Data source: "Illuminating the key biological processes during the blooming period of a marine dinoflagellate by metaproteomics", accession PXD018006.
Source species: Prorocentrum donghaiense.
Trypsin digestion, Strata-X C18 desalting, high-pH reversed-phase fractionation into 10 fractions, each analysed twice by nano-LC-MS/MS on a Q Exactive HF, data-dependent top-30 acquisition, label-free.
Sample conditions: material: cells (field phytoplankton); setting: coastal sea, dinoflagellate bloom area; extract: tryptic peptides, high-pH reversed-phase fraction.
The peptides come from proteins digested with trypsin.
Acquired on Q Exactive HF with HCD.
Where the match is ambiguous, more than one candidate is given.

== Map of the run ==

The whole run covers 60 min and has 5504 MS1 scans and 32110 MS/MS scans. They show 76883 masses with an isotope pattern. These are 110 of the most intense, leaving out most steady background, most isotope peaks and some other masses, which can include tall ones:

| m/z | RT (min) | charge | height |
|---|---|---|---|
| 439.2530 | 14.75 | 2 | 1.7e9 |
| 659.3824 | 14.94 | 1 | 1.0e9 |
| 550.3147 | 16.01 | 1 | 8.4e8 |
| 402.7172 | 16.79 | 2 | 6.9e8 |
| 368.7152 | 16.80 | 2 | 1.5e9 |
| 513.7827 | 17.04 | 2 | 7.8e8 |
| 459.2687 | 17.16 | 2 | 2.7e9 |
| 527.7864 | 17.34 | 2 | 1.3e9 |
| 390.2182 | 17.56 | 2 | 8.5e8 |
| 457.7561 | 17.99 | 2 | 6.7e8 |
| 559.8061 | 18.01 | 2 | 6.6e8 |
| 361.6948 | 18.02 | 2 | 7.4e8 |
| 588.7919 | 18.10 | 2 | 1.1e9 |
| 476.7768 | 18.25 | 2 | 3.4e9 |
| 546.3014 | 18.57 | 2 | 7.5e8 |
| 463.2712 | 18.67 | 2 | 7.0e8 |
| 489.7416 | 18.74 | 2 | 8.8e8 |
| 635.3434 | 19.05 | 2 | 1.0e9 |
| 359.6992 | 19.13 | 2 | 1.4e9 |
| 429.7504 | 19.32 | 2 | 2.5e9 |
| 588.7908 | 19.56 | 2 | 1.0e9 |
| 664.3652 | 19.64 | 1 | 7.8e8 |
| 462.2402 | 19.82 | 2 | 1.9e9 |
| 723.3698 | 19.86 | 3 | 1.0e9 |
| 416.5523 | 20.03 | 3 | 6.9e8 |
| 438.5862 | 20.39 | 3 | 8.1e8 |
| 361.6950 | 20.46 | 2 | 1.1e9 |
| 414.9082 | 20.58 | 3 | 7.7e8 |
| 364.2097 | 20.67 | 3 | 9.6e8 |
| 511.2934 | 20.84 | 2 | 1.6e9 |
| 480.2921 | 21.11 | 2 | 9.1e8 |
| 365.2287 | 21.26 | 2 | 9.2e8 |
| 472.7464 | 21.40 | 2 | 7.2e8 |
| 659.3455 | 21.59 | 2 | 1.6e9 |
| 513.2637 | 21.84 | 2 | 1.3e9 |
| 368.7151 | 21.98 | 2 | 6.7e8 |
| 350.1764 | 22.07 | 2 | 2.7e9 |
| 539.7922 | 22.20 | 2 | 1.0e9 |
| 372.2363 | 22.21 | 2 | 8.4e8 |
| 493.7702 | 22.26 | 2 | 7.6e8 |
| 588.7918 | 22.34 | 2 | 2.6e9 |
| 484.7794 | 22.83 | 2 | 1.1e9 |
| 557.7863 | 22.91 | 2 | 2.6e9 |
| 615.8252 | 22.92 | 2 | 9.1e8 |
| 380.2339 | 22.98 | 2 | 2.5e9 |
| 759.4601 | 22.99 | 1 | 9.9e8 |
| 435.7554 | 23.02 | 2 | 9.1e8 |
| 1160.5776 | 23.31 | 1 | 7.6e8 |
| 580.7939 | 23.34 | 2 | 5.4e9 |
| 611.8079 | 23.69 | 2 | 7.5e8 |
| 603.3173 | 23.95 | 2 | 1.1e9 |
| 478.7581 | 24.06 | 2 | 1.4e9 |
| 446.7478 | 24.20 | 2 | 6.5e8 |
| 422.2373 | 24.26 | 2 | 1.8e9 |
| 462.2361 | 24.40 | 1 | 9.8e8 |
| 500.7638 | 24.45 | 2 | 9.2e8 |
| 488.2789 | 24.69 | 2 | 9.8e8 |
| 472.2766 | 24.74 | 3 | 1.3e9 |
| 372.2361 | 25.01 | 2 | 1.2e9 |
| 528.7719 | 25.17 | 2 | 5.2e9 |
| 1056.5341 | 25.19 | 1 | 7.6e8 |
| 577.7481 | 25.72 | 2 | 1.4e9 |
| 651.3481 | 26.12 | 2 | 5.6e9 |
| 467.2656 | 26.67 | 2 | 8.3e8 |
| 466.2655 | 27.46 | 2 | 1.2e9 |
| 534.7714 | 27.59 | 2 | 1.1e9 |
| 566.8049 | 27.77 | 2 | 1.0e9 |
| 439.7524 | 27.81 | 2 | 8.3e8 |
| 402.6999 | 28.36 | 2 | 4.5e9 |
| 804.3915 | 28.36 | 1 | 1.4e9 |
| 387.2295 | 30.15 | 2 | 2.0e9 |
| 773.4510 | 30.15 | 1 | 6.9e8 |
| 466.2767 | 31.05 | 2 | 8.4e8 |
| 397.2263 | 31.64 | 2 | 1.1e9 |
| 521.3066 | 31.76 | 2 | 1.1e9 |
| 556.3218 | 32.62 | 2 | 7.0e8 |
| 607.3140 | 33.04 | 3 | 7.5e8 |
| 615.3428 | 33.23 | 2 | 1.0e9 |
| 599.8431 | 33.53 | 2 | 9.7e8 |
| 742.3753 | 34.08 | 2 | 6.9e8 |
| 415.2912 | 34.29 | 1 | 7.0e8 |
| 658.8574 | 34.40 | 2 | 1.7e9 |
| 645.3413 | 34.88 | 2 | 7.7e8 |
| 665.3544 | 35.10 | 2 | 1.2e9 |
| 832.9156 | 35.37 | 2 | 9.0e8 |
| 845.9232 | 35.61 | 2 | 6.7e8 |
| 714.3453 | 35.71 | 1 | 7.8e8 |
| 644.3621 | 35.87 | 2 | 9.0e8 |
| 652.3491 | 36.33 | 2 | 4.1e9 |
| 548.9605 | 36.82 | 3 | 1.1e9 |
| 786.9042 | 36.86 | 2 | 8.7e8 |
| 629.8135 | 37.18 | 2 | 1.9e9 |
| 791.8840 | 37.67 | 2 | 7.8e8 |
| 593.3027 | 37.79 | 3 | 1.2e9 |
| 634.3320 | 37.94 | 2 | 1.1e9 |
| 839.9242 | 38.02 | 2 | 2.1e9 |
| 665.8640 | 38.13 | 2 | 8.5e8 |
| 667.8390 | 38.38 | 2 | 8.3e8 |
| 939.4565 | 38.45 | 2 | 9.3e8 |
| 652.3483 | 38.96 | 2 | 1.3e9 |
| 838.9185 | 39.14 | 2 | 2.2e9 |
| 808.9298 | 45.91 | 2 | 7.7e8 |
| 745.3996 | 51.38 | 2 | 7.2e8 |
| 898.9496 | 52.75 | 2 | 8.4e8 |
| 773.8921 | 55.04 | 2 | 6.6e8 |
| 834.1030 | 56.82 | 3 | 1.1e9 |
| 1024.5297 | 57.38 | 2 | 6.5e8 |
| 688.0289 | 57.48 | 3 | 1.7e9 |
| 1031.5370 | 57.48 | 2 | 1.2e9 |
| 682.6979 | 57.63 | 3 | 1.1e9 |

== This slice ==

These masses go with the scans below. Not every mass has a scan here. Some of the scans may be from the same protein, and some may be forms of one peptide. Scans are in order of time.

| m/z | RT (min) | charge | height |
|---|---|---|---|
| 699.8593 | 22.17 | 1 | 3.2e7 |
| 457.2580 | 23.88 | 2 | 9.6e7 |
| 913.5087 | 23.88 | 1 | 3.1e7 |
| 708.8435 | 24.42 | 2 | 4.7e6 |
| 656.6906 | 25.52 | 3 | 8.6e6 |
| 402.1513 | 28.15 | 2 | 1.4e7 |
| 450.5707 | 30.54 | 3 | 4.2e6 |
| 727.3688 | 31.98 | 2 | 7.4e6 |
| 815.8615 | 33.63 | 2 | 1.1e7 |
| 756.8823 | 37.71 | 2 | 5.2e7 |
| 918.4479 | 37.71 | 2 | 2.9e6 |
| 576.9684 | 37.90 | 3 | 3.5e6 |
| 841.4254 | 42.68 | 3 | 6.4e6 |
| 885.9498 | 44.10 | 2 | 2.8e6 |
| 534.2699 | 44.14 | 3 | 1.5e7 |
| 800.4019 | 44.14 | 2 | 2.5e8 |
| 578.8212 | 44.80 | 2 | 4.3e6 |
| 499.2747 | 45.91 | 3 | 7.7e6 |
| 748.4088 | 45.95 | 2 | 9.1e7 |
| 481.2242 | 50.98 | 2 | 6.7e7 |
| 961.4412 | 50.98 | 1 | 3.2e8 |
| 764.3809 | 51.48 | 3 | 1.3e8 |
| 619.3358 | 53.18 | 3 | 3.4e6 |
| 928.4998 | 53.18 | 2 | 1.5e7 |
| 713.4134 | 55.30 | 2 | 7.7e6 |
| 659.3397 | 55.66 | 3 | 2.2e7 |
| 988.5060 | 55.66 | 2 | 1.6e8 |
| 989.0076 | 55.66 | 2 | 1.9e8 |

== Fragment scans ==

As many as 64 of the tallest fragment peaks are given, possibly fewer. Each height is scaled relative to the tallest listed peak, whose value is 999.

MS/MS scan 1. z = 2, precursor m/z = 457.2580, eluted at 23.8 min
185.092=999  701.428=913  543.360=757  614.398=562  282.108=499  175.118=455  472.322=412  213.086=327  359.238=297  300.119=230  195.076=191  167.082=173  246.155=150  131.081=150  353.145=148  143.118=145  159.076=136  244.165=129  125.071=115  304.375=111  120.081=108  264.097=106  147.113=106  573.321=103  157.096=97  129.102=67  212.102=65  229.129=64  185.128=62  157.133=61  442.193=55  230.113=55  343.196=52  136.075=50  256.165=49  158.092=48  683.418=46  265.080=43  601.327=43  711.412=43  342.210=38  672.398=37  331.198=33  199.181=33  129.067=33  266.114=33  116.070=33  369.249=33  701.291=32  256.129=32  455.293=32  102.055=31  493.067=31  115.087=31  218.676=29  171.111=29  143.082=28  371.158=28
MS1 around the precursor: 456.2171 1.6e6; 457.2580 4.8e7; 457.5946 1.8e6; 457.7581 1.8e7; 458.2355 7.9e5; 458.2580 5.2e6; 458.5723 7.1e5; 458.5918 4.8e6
Suggested sequence: DPSAALIAR, very high, 99%
Annotated peaks: {"int(AA-CO)": 115.087, "int(SA-CO)": 131.081, "int(AA)": 143.082, "int(AL-CO)": 157.133, "y1-NH3+": 158.092, "int(SA)": 159.076, "y1+": 175.118, "a2+": 185.092, "int(AL)": 185.128, "b2-H2O+": 195.076, "int(SAA-H2O)": 212.102, "b2+": 213.086, "y2-NH3+": 229.129, "int(SAA)": 230.113, "y2+": 246.155, "int(PSA)": 256.129, "int(AAL)": 256.165, "b3-H2O+": 282.108, "b3+": 300.119, "y3-NH3+": 342.210, "int(SAAL)": 343.196, "b4-H2O+": 353.145, "y3+": 359.238, "int(AALI)": 369.249, "b4+": 371.158, "b5+": 442.193, "y4-NH3+": 455.293, "y4+": 472.322, "y5+": 543.360, "y6+": 614.398, "y7-H2O+": 683.418, "y7+": 701.428}

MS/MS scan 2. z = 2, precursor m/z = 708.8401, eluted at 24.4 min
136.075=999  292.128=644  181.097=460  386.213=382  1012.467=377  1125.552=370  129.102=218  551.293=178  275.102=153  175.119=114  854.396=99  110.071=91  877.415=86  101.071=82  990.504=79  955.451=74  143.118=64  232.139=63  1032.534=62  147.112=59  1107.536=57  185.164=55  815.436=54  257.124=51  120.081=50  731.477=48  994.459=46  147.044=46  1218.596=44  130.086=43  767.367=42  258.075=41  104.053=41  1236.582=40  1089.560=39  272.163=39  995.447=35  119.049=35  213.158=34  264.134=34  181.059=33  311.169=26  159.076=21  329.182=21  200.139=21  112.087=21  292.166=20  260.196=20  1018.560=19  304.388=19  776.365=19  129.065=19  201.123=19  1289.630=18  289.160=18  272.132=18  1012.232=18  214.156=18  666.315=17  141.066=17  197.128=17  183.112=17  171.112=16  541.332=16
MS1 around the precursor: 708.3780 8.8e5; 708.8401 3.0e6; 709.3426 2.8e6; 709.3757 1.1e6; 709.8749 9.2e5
Suggested sequence: YQIGTSTDYVNR, very high, 99%
Annotated peaks: {"imm. Q": 101.071, "imm. R-NH3": 112.087, "imm. Y": 136.075, "int(GT-H2O)": 141.066, "int(IG-CO)": 143.118, "int(GT)": 159.076, "int(IG)": 171.112, "y1+": 175.119, "a2+": 264.134, "y2-NH3+": 272.132, "b2-NH3+": 275.102, "y2+": 289.160, "b2+": 292.128, "y4+": 551.293, "y5+": 666.315, "y6+": 767.367, "y7+": 854.396, "y8+": 955.451, "y9-H2O+": 994.459, "y9-NH3+": 995.447, "y9+": 1012.467, "y10-H2O+": 1107.536, "y10+": 1125.552, "y11-NH3+": 1236.582}

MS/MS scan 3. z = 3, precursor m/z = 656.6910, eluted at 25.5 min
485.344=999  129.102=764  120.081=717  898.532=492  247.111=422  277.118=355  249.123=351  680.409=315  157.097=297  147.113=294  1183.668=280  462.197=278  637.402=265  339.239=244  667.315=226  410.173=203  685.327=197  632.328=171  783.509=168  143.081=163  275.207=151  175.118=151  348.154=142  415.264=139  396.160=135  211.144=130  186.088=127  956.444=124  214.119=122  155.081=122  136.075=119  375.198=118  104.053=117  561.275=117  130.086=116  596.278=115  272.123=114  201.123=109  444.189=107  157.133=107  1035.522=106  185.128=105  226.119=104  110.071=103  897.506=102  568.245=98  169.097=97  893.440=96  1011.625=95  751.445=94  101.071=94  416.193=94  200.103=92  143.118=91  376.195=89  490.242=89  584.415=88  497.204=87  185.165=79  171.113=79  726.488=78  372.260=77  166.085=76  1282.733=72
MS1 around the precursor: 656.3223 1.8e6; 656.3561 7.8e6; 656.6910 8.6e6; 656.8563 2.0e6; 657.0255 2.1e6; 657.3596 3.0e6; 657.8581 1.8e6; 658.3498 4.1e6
Suggested sequence: LGGGGGGASAVGDIN[+0.9840]GAAVPLKK as its M+1 isotope, high, 90%
Annotated peaks: {"y1-H2O+": 129.102, "y1-NH3+": 130.086, "a2+": 143.118, "y1+": 147.113, "b2+": 171.113, "int(GGA)": 186.088, "int(GAA)": 200.103, "int(VGD)": 272.123, "y2+": 275.207, "int(PLK)": 339.239, "y4+": 485.344, "y5+": 584.415, "b9-H2O+": 596.278, "b10-H2O+": 667.315, "b10+": 685.327, "y7+": 726.488, "y8+": 783.509, "y9+": 898.532, "b13+": 956.444, "y10+": 1011.625, "y12+": 1183.668, "y13+": 1282.733}

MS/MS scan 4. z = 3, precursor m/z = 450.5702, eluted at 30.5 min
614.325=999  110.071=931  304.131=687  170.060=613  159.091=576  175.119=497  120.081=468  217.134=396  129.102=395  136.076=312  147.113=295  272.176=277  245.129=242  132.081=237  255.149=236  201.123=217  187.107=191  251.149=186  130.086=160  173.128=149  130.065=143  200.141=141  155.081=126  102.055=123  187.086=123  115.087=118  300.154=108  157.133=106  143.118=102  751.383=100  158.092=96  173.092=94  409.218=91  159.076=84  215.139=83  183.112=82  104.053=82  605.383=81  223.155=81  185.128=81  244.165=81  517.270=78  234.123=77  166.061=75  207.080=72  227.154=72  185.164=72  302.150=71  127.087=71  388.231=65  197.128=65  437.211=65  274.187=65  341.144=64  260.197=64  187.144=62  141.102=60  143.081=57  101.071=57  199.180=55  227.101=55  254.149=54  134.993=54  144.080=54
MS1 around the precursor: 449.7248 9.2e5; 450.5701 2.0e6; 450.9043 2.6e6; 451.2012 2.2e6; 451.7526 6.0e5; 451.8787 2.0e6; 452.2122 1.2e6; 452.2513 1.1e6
Suggested sequence: WIADLHPENVR, very high, 99%
Annotated peaks: {"imm. E": 102.055, "imm. H": 110.071, "y1-NH3+": 158.092, "imm. W": 159.091, "y1+": 175.119, "a2+": 272.176, "y2+": 274.187, "int(IAD)": 300.154, "int(PEN)": 341.144, "y3+": 388.231, "int(ADLH)": 437.211, "y4+": 517.270, "y5+": 614.325, "y6+": 751.383}

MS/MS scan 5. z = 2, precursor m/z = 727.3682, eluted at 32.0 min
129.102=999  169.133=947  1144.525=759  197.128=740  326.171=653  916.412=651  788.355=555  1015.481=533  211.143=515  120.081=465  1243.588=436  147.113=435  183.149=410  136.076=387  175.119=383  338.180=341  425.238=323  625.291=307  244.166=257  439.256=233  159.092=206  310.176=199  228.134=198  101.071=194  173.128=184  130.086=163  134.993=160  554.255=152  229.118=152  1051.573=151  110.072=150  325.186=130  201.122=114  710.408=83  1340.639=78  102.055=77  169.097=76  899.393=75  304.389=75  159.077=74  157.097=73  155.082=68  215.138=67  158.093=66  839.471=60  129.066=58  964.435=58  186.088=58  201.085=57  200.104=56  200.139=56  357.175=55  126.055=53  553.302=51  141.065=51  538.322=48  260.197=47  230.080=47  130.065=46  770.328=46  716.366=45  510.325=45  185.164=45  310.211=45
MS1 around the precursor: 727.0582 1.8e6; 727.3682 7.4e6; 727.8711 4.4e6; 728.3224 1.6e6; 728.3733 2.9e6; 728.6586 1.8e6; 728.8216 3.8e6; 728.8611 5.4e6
Suggested sequence: IPVEVQYASEYR, very high, 99%
Annotated peaks: {"imm. Q": 101.071, "imm. E": 102.055, "imm. Y": 136.076, "int(AS-H2O)": 141.065, "y1-NH3+": 158.093, "int(AS)": 159.077, "int(PV-CO)": 169.133, "y1+": 175.119, "a2+": 183.149, "int(PV)": 197.128, "int(VQ-CO)": 200.139, "int(VE-CO)": 201.122, "b2+": 211.143, "int(VQ)": 228.134, "int(VE)": 229.118, "b3+": 310.211, "int(PVE)": 326.171, "y2+": 338.180, "int(EVQ)": 357.175, "int(PVEV)": 425.238, "b4+": 439.256, "a5+": 510.325, "b5+": 538.322, "y4+": 554.255, "y5+": 625.291, "y6+": 788.355, "y7-NH3+": 899.393, "y7+": 916.412, "y8+": 1015.481, "y9+": 1144.525, "y10+": 1243.588, "y11+": 1340.639}

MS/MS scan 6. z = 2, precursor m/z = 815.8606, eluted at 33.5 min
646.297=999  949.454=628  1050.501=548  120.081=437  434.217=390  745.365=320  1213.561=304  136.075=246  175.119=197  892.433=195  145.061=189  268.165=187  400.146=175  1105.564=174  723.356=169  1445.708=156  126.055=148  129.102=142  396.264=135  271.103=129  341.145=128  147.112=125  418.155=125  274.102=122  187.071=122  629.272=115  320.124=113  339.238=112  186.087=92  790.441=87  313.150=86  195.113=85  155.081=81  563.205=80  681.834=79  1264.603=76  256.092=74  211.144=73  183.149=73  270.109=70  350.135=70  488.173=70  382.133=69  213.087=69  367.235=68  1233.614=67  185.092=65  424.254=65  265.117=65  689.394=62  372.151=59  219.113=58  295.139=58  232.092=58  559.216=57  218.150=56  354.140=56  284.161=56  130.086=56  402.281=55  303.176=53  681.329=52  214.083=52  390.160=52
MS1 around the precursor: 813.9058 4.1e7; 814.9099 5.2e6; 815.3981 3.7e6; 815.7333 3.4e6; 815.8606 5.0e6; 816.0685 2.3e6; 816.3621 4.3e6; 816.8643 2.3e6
Suggested sequence: SGSGEYTGFVPDMQR, very high, 99%
Annotated peaks: {"imm. F": 120.081, "imm. Y": 136.075, "b2+": 145.061, "y1+": 175.119, "int(PD-CO)": 185.092, "int(GE)": 187.071, "int(PD)": 213.087, "b3-H2O+": 214.083, "b3+": 232.092, "int(SGE-H2O)": 256.092, "int(YT)": 265.117, "b4-H2O+": 271.103, "int(SGE)": 274.102, "y2+": 303.176, "int(GEY)": 350.135, "a5+": 390.160, "b5-H2O+": 400.146, "b5+": 418.155, "y3+": 434.217, "b6-H2O+": 563.205, "y5-NH3+": 629.272, "y5+": 646.297, "y6+": 745.365, "y7+": 892.433, "y8+": 949.454, "y9+": 1050.501, "y10+": 1213.561}

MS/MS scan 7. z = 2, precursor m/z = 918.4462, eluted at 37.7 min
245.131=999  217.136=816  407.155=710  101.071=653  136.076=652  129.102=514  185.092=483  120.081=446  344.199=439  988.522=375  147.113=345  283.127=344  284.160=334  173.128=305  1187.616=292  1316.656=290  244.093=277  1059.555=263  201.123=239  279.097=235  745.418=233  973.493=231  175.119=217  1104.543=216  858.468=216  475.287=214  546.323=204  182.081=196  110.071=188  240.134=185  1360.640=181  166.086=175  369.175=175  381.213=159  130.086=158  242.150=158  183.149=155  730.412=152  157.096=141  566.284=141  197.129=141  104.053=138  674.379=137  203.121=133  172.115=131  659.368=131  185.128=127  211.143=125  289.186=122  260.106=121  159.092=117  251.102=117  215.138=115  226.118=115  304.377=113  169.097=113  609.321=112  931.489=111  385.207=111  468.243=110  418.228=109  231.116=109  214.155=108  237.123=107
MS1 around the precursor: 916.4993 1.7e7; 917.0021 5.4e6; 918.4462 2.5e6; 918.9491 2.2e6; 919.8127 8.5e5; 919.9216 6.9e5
Suggested sequence: YDQIEGAAGWAQASLQK, very high, 99%
Annotated peaks: {"imm. Q": 101.071, "y1-H2O+": 129.102, "y1-NH3+": 130.086, "imm. Y": 136.076, "y1+": 147.113, "imm. W": 159.092, "a2+": 251.102, "b2+": 279.097, "b3+": 407.155, "y4+": 475.287, "y5+": 546.323, "y6+": 674.379, "y7+": 745.418, "y8+": 931.489, "y9+": 988.522, "y10+": 1059.555, "y12+": 1187.616, "y13+": 1316.656}

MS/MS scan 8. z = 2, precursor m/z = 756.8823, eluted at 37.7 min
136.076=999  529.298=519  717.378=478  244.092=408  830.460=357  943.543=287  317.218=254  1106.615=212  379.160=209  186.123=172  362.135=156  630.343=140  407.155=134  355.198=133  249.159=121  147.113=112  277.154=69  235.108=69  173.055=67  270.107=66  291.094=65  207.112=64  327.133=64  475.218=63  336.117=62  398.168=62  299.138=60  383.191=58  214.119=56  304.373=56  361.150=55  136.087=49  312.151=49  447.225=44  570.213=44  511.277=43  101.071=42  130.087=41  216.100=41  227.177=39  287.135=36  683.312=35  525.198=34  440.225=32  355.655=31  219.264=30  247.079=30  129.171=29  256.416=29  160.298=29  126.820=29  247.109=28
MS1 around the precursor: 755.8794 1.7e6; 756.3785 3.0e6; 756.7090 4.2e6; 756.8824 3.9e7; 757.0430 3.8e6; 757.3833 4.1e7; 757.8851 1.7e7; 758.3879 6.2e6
Suggested sequence: GDAYYLISTPDGIK, very high, 99%
Annotated peaks: {"y1-NH3+": 130.087, "imm. Y": 136.076, "y1+": 147.113, "b2+": 173.055, "int(AY-CO)": 207.112, "a3+": 216.100, "int(LI)": 227.177, "int(AY)": 235.108, "b3+": 244.092, "int(YL-CO)": 249.159, "int(PDG)": 270.107, "int(YL)": 277.154, "int(YY-CO)": 299.138, "y3+": 317.218, "int(YY)": 327.133, "a4+": 379.160, "int(PDGI)": 383.191, "int(AYY)": 398.168, "b4+": 407.155, "y5+": 529.298, "b5+": 570.213, "y6+": 630.343, "y7+": 717.378, "y8+": 830.460, "y9+": 943.543, "y10+": 1106.615}

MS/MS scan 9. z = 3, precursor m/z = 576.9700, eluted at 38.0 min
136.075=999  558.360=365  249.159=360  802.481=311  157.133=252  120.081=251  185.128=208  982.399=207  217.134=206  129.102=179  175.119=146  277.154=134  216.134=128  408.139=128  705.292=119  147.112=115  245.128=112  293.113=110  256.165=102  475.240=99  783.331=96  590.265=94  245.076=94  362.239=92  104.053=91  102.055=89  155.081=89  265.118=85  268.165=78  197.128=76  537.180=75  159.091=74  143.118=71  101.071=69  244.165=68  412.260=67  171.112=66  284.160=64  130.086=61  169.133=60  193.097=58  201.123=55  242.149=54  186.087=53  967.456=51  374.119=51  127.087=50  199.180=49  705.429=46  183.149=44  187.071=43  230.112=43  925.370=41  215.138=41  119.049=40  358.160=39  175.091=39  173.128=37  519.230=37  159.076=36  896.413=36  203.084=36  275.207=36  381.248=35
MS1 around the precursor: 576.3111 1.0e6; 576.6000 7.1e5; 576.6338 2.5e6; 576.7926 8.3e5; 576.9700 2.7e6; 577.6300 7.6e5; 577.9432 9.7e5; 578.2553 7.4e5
Suggested sequence: YLYEDELPFPVSKK as its M+1 isotope, low, 50%; else YLYEDEIPFPVSKK as its M+1 isotope, low, 50%
Annotated peaks (best match): {"imm. E": 102.055, "imm. F": 120.081, "y1-H2O+": 129.102, "y1-NH3+": 130.086, "imm. Y": 136.075, "y1+": 147.112, "a2+": 249.159, "y2+": 275.207, "b2+": 277.154, "int(PVS)": 284.160, "int(DEL)": 358.160, "y3+": 362.239, "int(EDE)": 374.119, "int(YED)": 408.139, "int(YEDE)": 537.180, "y5+": 558.360, "y6+": 705.429, "y7+": 802.481}

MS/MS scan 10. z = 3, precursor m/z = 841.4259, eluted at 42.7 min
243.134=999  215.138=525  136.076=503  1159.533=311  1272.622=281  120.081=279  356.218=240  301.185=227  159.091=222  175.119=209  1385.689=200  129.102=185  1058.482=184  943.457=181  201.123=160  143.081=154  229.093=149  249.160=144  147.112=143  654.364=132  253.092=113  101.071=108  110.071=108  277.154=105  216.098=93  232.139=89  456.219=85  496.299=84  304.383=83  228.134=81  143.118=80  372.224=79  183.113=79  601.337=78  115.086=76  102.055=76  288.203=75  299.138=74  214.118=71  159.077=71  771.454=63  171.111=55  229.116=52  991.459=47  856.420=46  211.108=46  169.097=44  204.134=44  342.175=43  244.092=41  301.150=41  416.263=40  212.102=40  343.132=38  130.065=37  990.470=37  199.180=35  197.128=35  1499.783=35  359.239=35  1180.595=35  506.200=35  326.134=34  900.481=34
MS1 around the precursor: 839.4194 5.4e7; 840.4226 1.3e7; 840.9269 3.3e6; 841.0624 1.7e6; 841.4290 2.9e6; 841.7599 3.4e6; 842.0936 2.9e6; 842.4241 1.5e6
Suggested sequence: LELYYNNNILLTDSSDSAHALR, very high, 99%
Annotated peaks: {"imm. E": 102.055, "imm. H": 110.071, "imm. Y": 136.076, "int(SA)": 159.077, "y1+": 175.119, "a2+": 215.138, "int(NI)": 228.134, "int(NN)": 229.093, "b2+": 243.134, "int(LY-CO)": 249.160, "int(LY)": 277.154, "y2+": 288.203, "int(NNI)": 342.175, "b3+": 356.218, "y3+": 359.239, "int(NNNI)": 456.219, "y4+": 496.299, "int(YNNN)": 506.200, "y6+": 654.364, "y8+": 856.420, "y9+": 943.457, "y10+": 1058.482, "y11+": 1159.533, "y12+": 1272.622, "y13+": 1385.689}

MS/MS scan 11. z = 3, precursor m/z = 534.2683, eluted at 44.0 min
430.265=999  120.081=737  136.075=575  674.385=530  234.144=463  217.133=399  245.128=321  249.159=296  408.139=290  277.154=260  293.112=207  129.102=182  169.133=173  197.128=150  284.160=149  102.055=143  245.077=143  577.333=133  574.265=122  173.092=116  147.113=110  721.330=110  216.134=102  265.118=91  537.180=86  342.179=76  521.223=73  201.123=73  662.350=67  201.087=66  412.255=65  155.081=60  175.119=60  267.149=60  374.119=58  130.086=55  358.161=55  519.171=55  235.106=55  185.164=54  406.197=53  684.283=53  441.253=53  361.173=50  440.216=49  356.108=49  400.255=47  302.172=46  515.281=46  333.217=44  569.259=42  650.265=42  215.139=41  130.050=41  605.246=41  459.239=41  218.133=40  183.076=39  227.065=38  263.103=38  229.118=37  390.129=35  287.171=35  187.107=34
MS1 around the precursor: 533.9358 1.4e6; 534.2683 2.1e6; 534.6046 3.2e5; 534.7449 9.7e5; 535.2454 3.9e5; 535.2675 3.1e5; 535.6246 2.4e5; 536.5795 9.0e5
Suggested sequence: YLYEDELPFPVSK as its M+1 isotope, low, 50%; else YLYEDEIPFPVSK as its M+1 isotope, low, 50%
Annotated peaks (best match): {"imm. E": 102.055, "imm. F": 120.081, "y1-H2O+": 129.102, "y1-NH3+": 130.086, "imm. Y": 136.075, "y1+": 147.113, "int(PV-CO)": 169.133, "int(VS)": 187.107, "int(PV)": 197.128, "y2-H2O+": 216.134, "int(PF-CO)": 217.133, "int(ED-H2O)": 227.065, "y2+": 234.144, "int(ED)": 245.077, "int(PF)": 245.128, "a2+": 249.159, "int(YE-CO)": 265.118, "b2+": 277.154, "int(PVS)": 284.160, "int(YE)": 293.112, "int(PFP)": 342.179, "int(EDE-H2O)": 356.108, "int(DEL)": 358.161, "int(EDE)": 374.119, "int(YED-H2O)": 390.129, "int(LYE)": 406.197, "int(YED)": 408.139, "y4-H2O+": 412.255, "y4+": 430.265, "b3+": 440.216, "int(LYED)": 521.223, "int(YEDE)": 537.180, "b4+": 569.259, "y5+": 577.333, "y6+": 674.385, "b5+": 684.283}

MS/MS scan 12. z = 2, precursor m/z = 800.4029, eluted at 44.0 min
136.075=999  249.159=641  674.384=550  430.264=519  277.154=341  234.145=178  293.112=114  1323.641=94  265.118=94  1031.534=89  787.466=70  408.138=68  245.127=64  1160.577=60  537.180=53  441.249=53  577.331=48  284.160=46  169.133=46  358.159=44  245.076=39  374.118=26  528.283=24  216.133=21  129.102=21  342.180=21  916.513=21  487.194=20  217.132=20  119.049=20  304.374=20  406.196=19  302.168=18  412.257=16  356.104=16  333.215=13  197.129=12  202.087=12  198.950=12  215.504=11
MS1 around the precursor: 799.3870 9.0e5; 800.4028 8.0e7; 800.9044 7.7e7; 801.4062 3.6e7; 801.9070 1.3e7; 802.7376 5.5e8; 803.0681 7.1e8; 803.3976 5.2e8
Suggested sequence: YLYEDELPFPVSK, low, 50%; else YLYEDEIPFPVSK, low, 50%
Annotated peaks (best match): {"y1-H2O+": 129.102, "imm. Y": 136.075, "int(PV-CO)": 169.133, "int(PV)": 197.129, "y2-H2O+": 216.133, "int(PF-CO)": 217.132, "y2+": 234.145, "int(ED)": 245.076, "int(PF)": 245.127, "a2+": 249.159, "int(YE-CO)": 265.118, "b2+": 277.154, "int(PVS)": 284.160, "int(YE)": 293.112, "y3+": 333.215, "int(PFP)": 342.180, "int(EDE-H2O)": 356.104, "int(DEL)": 358.159, "int(EDE)": 374.118, "int(LYE)": 406.196, "int(YED)": 408.138, "y4-H2O+": 412.257, "y4+": 430.264, "int(PFPV)": 441.249, "int(PFPVS)": 528.283, "int(YEDE)": 537.180, "y5+": 577.331, "y6+": 674.384, "y7+": 787.466, "y8+": 916.513, "y9+": 1031.534, "y10+": 1160.577, "y11+": 1323.641}

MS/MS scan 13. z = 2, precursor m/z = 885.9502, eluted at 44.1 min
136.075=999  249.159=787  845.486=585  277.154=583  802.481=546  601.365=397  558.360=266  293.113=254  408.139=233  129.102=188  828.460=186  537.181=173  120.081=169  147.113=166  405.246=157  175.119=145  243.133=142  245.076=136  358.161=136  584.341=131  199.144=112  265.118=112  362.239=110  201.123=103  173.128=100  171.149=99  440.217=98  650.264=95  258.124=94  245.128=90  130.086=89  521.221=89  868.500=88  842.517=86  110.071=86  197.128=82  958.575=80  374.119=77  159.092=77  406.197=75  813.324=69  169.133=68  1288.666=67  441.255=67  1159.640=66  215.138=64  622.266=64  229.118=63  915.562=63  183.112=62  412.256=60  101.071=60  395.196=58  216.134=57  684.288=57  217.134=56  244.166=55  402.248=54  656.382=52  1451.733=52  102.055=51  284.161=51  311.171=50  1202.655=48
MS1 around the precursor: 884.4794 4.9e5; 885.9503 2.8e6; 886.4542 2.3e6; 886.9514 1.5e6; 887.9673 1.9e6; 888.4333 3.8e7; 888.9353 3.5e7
Suggested sequence: YLYEDELPFPVSK[+43.0058]K, low, 45%; else YLYEDEIPFPVSK[+43.0058]K, low, 45%
Annotated peaks (best match): {"imm. E": 102.055, "imm. F": 120.081, "y1-H2O+": 129.102, "y1-NH3+": 130.086, "imm. Y": 136.075, "y1+": 147.113, "int(PV-CO)": 169.133, "int(PV)": 197.128, "int(EL-CO)": 215.138, "int(PF-CO)": 217.134, "int(EL)": 243.133, "int(ED)": 245.076, "int(PF)": 245.128, "a2+": 249.159, "int(YE-CO)": 265.118, "b2+": 277.154, "int(PVS)": 284.161, "int(YE)": 293.113, "int(DEL)": 358.161, "int(EDE)": 374.119, "y3+": 405.246, "int(LYE)": 406.197, "int(YED)": 408.139, "b3+": 440.217, "int(LYED)": 521.221, "int(YEDE)": 537.181, "y5-NH3+": 584.341, "y5+": 601.365, "b5+": 684.288, "b6+": 813.324, "y7-NH3+": 828.460, "y7+": 845.486, "y8+": 958.575}

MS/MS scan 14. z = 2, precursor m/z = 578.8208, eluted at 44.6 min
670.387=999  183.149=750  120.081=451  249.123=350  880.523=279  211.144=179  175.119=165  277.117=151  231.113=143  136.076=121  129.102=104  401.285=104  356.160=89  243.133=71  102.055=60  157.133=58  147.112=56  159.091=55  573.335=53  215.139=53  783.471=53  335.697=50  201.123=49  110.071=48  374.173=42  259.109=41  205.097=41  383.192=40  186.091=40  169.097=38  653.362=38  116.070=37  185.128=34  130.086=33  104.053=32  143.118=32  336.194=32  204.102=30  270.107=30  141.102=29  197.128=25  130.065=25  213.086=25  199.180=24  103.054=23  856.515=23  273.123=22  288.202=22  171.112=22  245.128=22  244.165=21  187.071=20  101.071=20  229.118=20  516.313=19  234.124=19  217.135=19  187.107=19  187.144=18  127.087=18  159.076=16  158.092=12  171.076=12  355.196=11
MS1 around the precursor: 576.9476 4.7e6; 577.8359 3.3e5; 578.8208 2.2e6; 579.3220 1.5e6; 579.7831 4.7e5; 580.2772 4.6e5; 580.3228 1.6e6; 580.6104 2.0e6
Suggested sequence: EFPIPGDLIR, very high, 99%
Annotated peaks: {"a1+": 102.055, "imm. F": 120.081, "y1-NH3+": 158.092, "y1+": 175.119, "int(PI-CO)": 183.149, "int(DL-CO)": 201.123, "int(PI)": 211.144, "int(FP-CO)": 217.135, "int(DL)": 229.118, "int(FP)": 245.128, "a2+": 249.123, "b2-H2O+": 259.109, "int(PGD)": 270.107, "b2+": 277.117, "y2+": 288.202, "y6++": 335.697, "b3-H2O+": 356.160, "b3+": 374.173, "int(IPGD)": 383.192, "y3+": 401.285, "y4+": 516.313, "y5+": 573.335, "y6-NH3+": 653.362, "y6+": 670.387, "y7+": 783.471, "y8+": 880.523}

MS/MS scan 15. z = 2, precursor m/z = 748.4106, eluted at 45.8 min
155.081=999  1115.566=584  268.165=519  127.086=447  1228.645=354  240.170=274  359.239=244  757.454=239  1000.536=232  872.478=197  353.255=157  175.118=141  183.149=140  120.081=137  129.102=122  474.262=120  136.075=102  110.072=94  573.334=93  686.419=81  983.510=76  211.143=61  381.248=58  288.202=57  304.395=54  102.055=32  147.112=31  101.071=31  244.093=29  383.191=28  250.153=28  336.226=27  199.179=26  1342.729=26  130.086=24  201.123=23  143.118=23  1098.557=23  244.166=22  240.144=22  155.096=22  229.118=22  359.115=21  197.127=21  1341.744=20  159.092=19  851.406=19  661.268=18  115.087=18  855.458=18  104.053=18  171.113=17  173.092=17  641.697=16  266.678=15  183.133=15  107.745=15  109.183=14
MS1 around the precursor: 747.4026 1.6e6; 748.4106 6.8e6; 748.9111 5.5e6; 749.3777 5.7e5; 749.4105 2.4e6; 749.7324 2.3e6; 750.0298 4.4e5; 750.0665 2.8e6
Suggested sequence: GPIIDQDALVDALR, very high, 99%
Annotated peaks: {"imm. Q": 101.071, "a2+": 127.086, "b2+": 155.081, "y1+": 175.118, "int(PI-CO)": 183.149, "int(ID-CO)": 201.123, "int(PI)": 211.143, "int(ID)": 229.118, "a3+": 240.170, "int(DQ)": 244.093, "b3-H2O+": 250.153, "b3+": 268.165, "y2+": 288.202, "a4+": 353.255, "y3+": 359.239, "b4+": 381.248, "y4+": 474.262, "y5+": 573.334, "y6+": 686.419, "y7+": 757.454, "y8-NH3+": 855.458, "y8+": 872.478, "y9-NH3+": 983.510, "y9+": 1000.536, "y10+": 1115.566, "y11+": 1228.645, "y12+": 1341.744}

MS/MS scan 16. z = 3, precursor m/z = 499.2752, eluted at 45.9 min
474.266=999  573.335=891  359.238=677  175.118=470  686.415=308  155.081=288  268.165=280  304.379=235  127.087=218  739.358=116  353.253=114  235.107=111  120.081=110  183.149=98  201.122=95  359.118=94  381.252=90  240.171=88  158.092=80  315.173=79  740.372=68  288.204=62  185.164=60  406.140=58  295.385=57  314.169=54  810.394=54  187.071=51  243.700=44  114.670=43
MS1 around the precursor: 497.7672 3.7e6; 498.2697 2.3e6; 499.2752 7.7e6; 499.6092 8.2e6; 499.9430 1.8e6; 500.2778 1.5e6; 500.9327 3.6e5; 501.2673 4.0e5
The same neutral mass as scan 15, in a different charge state and at about the same time. The peaks in common include scan 15's b3+, b4+, y1+, y2+, y3+, y4+, y5+ and y6+.
Suggested sequence: GPIIDQDALVDALR, very high, 99%
Annotated peaks: {"a2+": 127.087, "b2+": 155.081, "y1-NH3+": 158.092, "y1+": 175.118, "int(DA)": 187.071, "a3+": 240.171, "b3+": 268.165, "y2+": 288.204, "a4+": 353.253, "int(DQD)": 359.118, "y3+": 359.238, "b4+": 381.252, "y4+": 474.266, "y5+": 573.335, "y6+": 686.415, "b7+": 739.358, "b8+": 810.394}

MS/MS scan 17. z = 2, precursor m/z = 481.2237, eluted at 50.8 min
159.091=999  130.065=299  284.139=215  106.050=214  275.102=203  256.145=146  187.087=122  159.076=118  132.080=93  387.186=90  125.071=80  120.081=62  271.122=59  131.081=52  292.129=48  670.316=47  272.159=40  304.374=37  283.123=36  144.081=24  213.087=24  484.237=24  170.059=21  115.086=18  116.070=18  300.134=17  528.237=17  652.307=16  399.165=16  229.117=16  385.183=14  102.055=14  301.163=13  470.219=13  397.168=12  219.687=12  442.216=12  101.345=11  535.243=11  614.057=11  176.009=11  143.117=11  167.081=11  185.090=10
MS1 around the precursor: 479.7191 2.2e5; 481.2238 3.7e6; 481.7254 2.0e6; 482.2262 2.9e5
Suggested sequence: TGLDPWWS, very high, 99%
Annotated peaks: {"y1+": 106.050, "a2+": 131.081, "b2+": 159.076, "imm. W": 159.091, "int(DP-CO)": 185.090, "int(DP)": 213.087, "int(LD)": 229.117, "int(PW-CO)": 256.145, "b3+": 272.159, "int(PW)": 284.139, "y2+": 292.129, "b4+": 387.186, "int(DPW)": 399.165, "int(PWW)": 470.219, "b5+": 484.237, "b6-H2O+": 652.307, "b6+": 670.316}

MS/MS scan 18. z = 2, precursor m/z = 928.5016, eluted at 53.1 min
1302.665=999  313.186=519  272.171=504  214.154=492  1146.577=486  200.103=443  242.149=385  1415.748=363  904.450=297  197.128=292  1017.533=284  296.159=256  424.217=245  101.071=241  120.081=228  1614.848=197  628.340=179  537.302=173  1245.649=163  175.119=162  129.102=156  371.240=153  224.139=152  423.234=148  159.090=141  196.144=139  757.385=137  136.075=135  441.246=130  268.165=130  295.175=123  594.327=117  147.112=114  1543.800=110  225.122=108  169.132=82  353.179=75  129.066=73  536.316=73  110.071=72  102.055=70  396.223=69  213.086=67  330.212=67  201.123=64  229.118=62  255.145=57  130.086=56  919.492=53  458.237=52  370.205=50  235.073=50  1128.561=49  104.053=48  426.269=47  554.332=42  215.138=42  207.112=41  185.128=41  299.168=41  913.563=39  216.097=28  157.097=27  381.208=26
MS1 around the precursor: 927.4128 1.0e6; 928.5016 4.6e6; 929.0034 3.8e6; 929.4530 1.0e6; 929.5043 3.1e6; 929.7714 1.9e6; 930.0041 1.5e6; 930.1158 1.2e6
Suggested sequence: QLAQLGVELFEQEVPR, very high, 99%
Annotated peaks: {"a1+": 101.071, "imm. E": 102.055, "imm. F": 120.081, "int(GV-CO)": 129.102, "int(GV)": 157.097, "int(VP-CO)": 169.132, "y1+": 175.119, "int(LA)": 185.128, "int(VP)": 197.128, "int(AQ)": 200.103, "int(VE-CO)": 201.123, "a2+": 214.154, "b2-H2O+": 224.139, "b2-NH3+": 225.122, "int(VE)": 229.118, "b2+": 242.149, "y2-NH3+": 255.145, "y2+": 272.171, "b3-H2O+": 295.175, "b3-NH3+": 296.159, "int(QLG)": 299.168, "b3+": 313.186, "int(AQLG)": 370.205, "y3+": 371.240, "b4-H2O+": 423.234, "b4-NH3+": 424.217, "int(LAQL)": 426.269, "b4+": 441.246, "b5-H2O+": 536.316, "b5-NH3+": 537.302, "b5+": 554.332, "b6-NH3+": 594.327, "y5+": 628.340, "y6+": 757.385, "y7+": 904.450, "precursor-H2O++": 919.492, "y8+": 1017.533, "y9-H2O+": 1128.561, "y9+": 1146.577, "y10+": 1245.649, "y11+": 1302.665, "y12+": 1415.748, "y13+": 1543.800, "y14+": 1614.848}

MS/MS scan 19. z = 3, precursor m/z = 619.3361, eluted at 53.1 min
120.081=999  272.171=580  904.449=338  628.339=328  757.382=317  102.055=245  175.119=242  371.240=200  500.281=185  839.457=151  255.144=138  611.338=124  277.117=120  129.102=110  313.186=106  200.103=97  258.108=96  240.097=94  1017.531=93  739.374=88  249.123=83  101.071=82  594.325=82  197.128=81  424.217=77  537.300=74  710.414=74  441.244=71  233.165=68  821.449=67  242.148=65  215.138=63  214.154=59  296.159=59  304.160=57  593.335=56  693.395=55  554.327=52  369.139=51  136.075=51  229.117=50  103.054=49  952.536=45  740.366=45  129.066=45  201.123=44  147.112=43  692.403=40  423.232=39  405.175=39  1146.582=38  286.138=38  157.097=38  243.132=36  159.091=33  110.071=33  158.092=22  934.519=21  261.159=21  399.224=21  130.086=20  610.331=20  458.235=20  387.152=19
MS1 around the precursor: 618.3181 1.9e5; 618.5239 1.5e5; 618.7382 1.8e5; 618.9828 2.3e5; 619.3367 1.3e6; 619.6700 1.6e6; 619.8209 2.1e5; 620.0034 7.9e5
Same neutral mass as scan 18, at another charge and at about the same time. Shared peaks include scan 18's y1+, y2+, y3+, y5+, y6+, y7+, y8+ and y9+.
Suggested sequence: QLAQLGVELFEQEVPR, very high, 99%
Annotated peaks: {"a1+": 101.071, "imm. E": 102.055, "imm. F": 120.081, "int(GV-CO)": 129.102, "int(GV)": 157.097, "y1-NH3+": 158.092, "y1+": 175.119, "int(VP)": 197.128, "int(AQ)": 200.103, "int(VE-CO)": 201.123, "a2+": 214.154, "int(EL-CO)": 215.138, "int(VE)": 229.117, "int(LF-CO)": 233.165, "int(EQ-H2O)": 240.097, "b2+": 242.148, "int(EL)": 243.132, "int(FE-CO)": 249.123, "y2-NH3+": 255.144, "int(EQ)": 258.108, "int(LF)": 261.159, "y2+": 272.171, "int(FE)": 277.117, "int(GVE)": 286.138, "b3-NH3+": 296.159, "b3+": 313.186, "int(EQE-H2O)": 369.139, "y3+": 371.240, "int(EQE)": 387.152, "int(LGVE)": 399.224, "int(FEQ)": 405.175, "b4-H2O+": 423.232, "b4-NH3+": 424.217, "b4+": 441.244, "y4+": 500.281, "b5-NH3+": 537.300, "b5+": 554.327, "b6-H2O+": 593.335, "b6-NH3+": 594.325, "y5-H2O+": 610.331, "y5+": 628.339, "b7-H2O+": 692.403, "b7-NH3+": 693.395, "b7+": 710.414, "y6-H2O+": 739.374, "y6+": 757.382, "b8-H2O+": 821.449, "b8+": 839.457, "y7+": 904.449, "b9+": 952.536, "y8+": 1017.531, "y9+": 1146.582}

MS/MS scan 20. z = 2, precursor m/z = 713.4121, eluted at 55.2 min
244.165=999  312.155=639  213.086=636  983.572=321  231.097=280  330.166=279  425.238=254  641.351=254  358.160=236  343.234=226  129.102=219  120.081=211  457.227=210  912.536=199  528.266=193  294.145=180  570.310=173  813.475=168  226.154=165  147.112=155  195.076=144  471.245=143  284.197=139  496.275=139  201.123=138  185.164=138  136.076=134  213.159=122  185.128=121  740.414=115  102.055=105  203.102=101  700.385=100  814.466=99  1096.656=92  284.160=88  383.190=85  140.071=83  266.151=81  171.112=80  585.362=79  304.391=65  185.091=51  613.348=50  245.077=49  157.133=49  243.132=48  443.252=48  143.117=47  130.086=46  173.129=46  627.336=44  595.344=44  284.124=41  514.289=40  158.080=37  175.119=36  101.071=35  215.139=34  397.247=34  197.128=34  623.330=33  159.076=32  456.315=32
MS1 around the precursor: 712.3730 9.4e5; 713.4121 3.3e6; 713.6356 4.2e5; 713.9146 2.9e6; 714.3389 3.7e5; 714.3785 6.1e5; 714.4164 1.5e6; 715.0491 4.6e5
Suggested sequence: no reliable match

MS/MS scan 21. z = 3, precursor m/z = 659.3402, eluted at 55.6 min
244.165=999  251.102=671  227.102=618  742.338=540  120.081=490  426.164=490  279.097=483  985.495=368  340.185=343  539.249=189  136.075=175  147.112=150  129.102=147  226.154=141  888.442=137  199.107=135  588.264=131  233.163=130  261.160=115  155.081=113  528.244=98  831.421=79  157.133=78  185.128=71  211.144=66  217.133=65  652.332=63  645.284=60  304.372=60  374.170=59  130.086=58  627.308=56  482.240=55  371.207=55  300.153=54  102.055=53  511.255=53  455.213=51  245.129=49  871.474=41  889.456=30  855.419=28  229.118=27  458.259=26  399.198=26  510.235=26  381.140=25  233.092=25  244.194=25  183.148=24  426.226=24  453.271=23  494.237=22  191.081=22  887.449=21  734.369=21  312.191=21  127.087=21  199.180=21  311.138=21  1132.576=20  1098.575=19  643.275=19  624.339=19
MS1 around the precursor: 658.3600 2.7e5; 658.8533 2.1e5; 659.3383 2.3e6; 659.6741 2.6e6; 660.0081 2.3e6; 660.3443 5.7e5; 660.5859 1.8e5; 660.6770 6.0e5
Suggested sequence: DYFILPELPGPFEVDPK, very high, 99%
Annotated peaks: {"imm. E": 102.055, "imm. F": 120.081, "int(PG-CO)": 127.087, "y1-H2O+": 129.102, "y1-NH3+": 130.086, "imm. Y": 136.075, "y1+": 147.112, "int(PG)": 155.081, "int(LP-CO)": 183.148, "int(PE-CO)": 199.107, "int(LP)": 211.144, "int(PF-CO)": 217.133, "y2-H2O+": 226.154, "int(PE)": 227.102, "int(EV)": 229.118, "int(FI-CO)": 233.163, "y2+": 244.165, "int(PF)": 245.129, "a2+": 251.102, "int(FI)": 261.160, "b2+": 279.097, "int(YF)": 311.138, "int(LPE)": 340.185, "int(PFE)": 374.170, "int(PGPF)": 399.198, "b3+": 426.164, "int(ILPE)": 453.271, "y4+": 458.259, "a4+": 511.255, "int(PGPFE)": 528.244, "b4+": 539.249, "int(PFEVD)": 588.264, "a5+": 624.339, "int(PGPFEV)": 627.308, "b5+": 652.332, "y6+": 734.369, "y7+": 831.421, "y8+": 888.442, "y9+": 985.495, "y10+": 1098.575}

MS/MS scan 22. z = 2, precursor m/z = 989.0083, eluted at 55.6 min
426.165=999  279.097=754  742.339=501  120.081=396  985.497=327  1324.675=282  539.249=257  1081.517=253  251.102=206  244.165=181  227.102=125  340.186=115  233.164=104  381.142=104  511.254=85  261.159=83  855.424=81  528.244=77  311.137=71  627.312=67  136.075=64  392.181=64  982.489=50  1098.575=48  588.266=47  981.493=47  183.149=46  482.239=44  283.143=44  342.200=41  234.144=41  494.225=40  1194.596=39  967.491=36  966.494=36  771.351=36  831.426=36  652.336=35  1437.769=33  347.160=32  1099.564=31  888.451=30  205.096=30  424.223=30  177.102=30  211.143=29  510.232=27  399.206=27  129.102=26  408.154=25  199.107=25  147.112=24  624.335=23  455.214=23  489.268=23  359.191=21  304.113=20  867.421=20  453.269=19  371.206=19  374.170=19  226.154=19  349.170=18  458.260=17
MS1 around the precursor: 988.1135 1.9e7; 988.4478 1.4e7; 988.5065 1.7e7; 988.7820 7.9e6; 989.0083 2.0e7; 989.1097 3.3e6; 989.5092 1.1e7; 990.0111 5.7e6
Suggested sequence: DYFILPELPGPFEVDPK as its M+1 isotope, very high, 99%
Annotated peaks: {"imm. F": 120.081, "y1-H2O+": 129.102, "imm. Y": 136.075, "y1+": 147.112, "int(LP-CO)": 183.149, "int(PE-CO)": 199.107, "int(LP)": 211.143, "y2-H2O+": 226.154, "int(PE)": 227.102, "int(FI-CO)": 233.164, "y2+": 244.165, "a2+": 251.102, "int(FI)": 261.159, "b2+": 279.097, "int(YF-CO)": 283.143, "int(YF)": 311.137, "int(LPE)": 340.186, "y3+": 359.191, "int(PFE)": 374.170, "b3-H2O+": 408.154, "int(YFI)": 424.223, "b3+": 426.165, "int(ILPE)": 453.269, "y4+": 458.260, "a4+": 511.254, "int(PGPFE)": 528.244, "b4+": 539.249, "int(PFEVD)": 588.266, "a5+": 624.335, "int(PGPFEV)": 627.312, "b5+": 652.336, "y7+": 831.426, "y8+": 888.451, "y9-H2O+": 967.491, "y9+": 985.497, "y10+": 1098.575, "y12+": 1324.675, "y13+": 1437.769}

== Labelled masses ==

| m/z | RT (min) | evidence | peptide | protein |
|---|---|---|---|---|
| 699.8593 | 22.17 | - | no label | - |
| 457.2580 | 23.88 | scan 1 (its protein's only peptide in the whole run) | DPSAALIAR | RRM domain-containing protein (A0ABN9T8K2) (rests on one peptide) |
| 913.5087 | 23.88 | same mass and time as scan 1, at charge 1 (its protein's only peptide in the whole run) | DPSAALIAR | RRM domain-containing protein (A0ABN9T8K2) (rests on one peptide) |
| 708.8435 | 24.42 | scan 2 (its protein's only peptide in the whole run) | YQIGTSTDYVNR | FAD-binding FR-type domain-containing protein (A0ABN9WHN6) (rests on one peptide) |
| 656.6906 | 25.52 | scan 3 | LGGGGGGASAVGDIN[+0.9840]GAAVPLKK as its M+1 isotope | plastoquinol--plastocyanin reductase (A0ABN9W3R8) |
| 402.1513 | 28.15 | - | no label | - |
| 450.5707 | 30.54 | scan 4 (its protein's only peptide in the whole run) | WIADLHPENVR | Histone H3-K79 methyltransferase (A0ABN9SS00) (rests on one peptide) |
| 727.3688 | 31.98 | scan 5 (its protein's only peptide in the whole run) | IPVEVQYASEYR | SIS domain-containing protein (A0ABN9QJ99) (rests on one peptide) |
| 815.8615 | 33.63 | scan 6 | SGSGEYTGFVPDMQR | plastoquinol--plastocyanin reductase (A0ABN9W3R8) |
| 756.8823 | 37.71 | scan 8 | GDAYYLISTPDGIK | plastoquinol--plastocyanin reductase (A0ABN9W3R8) |
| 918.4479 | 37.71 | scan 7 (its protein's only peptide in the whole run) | YDQIEGAAGWAQASLQK | Photolyase/cryptochrome alpha/beta domain-containing protein (A0ABN9W024) (rests on one peptide) |
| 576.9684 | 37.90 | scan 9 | YLYEDELPFPVSKK as its M+1 isotope (I or L uncertain) | Uncharacterized protein (A0ABN9RYD5) |
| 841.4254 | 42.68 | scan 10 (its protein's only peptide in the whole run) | LELYYNNNILLTDSSDSAHALR | Uncharacterized protein (A0ABN9WNT2) (rests on one peptide) |
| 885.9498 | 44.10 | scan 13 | YLYEDELPFPVSK[+43.0058]K (I or L uncertain) | Uncharacterized protein (A0ABN9RYD5) |
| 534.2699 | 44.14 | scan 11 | YLYEDELPFPVSK as its M+1 isotope (I or L uncertain) | Uncharacterized protein (A0ABN9RYD5) |
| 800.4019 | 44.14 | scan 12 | YLYEDELPFPVSK (I or L uncertain) | Uncharacterized protein (A0ABN9RYD5) |
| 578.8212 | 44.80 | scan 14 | EFPIPGDLIR | Phosphoglycerate dehydrogenase (A0ABN9VZZ8) |
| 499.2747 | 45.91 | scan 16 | GPIIDQDALVDALR | Phosphoglycerate dehydrogenase (A0ABN9VZZ8) |
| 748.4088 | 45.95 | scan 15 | GPIIDQDALVDALR | Phosphoglycerate dehydrogenase (A0ABN9VZZ8) |
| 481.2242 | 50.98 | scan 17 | TGLDPWWS | plastoquinol--plastocyanin reductase (A0ABN9W3R8) |
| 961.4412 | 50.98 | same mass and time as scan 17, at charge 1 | TGLDPWWS | plastoquinol--plastocyanin reductase (A0ABN9W3R8) |
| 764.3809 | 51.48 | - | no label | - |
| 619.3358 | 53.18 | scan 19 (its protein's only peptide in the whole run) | QLAQLGVELFEQEVPR | Uncharacterized protein (A0ABN9WPT9) (rests on one peptide) |
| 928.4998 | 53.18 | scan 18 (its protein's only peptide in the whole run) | QLAQLGVELFEQEVPR | Uncharacterized protein (A0ABN9WPT9) (rests on one peptide) |
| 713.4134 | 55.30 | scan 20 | no label | - |
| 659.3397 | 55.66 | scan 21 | DYFILPELPGPFEVDPK | Uncharacterized protein (A0ABN9RYD5) |
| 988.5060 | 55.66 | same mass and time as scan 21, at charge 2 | DYFILPELPGPFEVDPK | Uncharacterized protein (A0ABN9RYD5) |
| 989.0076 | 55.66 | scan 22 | DYFILPELPGPFEVDPK as its M+1 isotope | Uncharacterized protein (A0ABN9RYD5) |

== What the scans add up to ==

- Scans 3, 6, 8 and 17: 4 peptides of plastoquinol--plastocyanin reductase (PCOR1329_LOCUS63787, A0ABN9W3R8, Prorocentrum cordatum). These scans cover residues 3146-3160, 3191-3213, 3231-3244 and 3317-3324 of its 3324 residues.
- Scans 9, 11, 12, 13, 21 and 22: 3 peptides of Uncharacterized protein (PCOR1329_LOCUS24817, A0ABN9RYD5, Prorocentrum cordatum). These scans cover residues 79-95 and 180-193 of its 213 residues.
- Scans 14, 15 and 16: 2 peptides of Phosphoglycerate dehydrogenase (PCOR1329_LOCUS62763, A0ABN9VZZ8, Prorocentrum cordatum). These scans cover residues 71-80 and 260-273 of its 710 residues.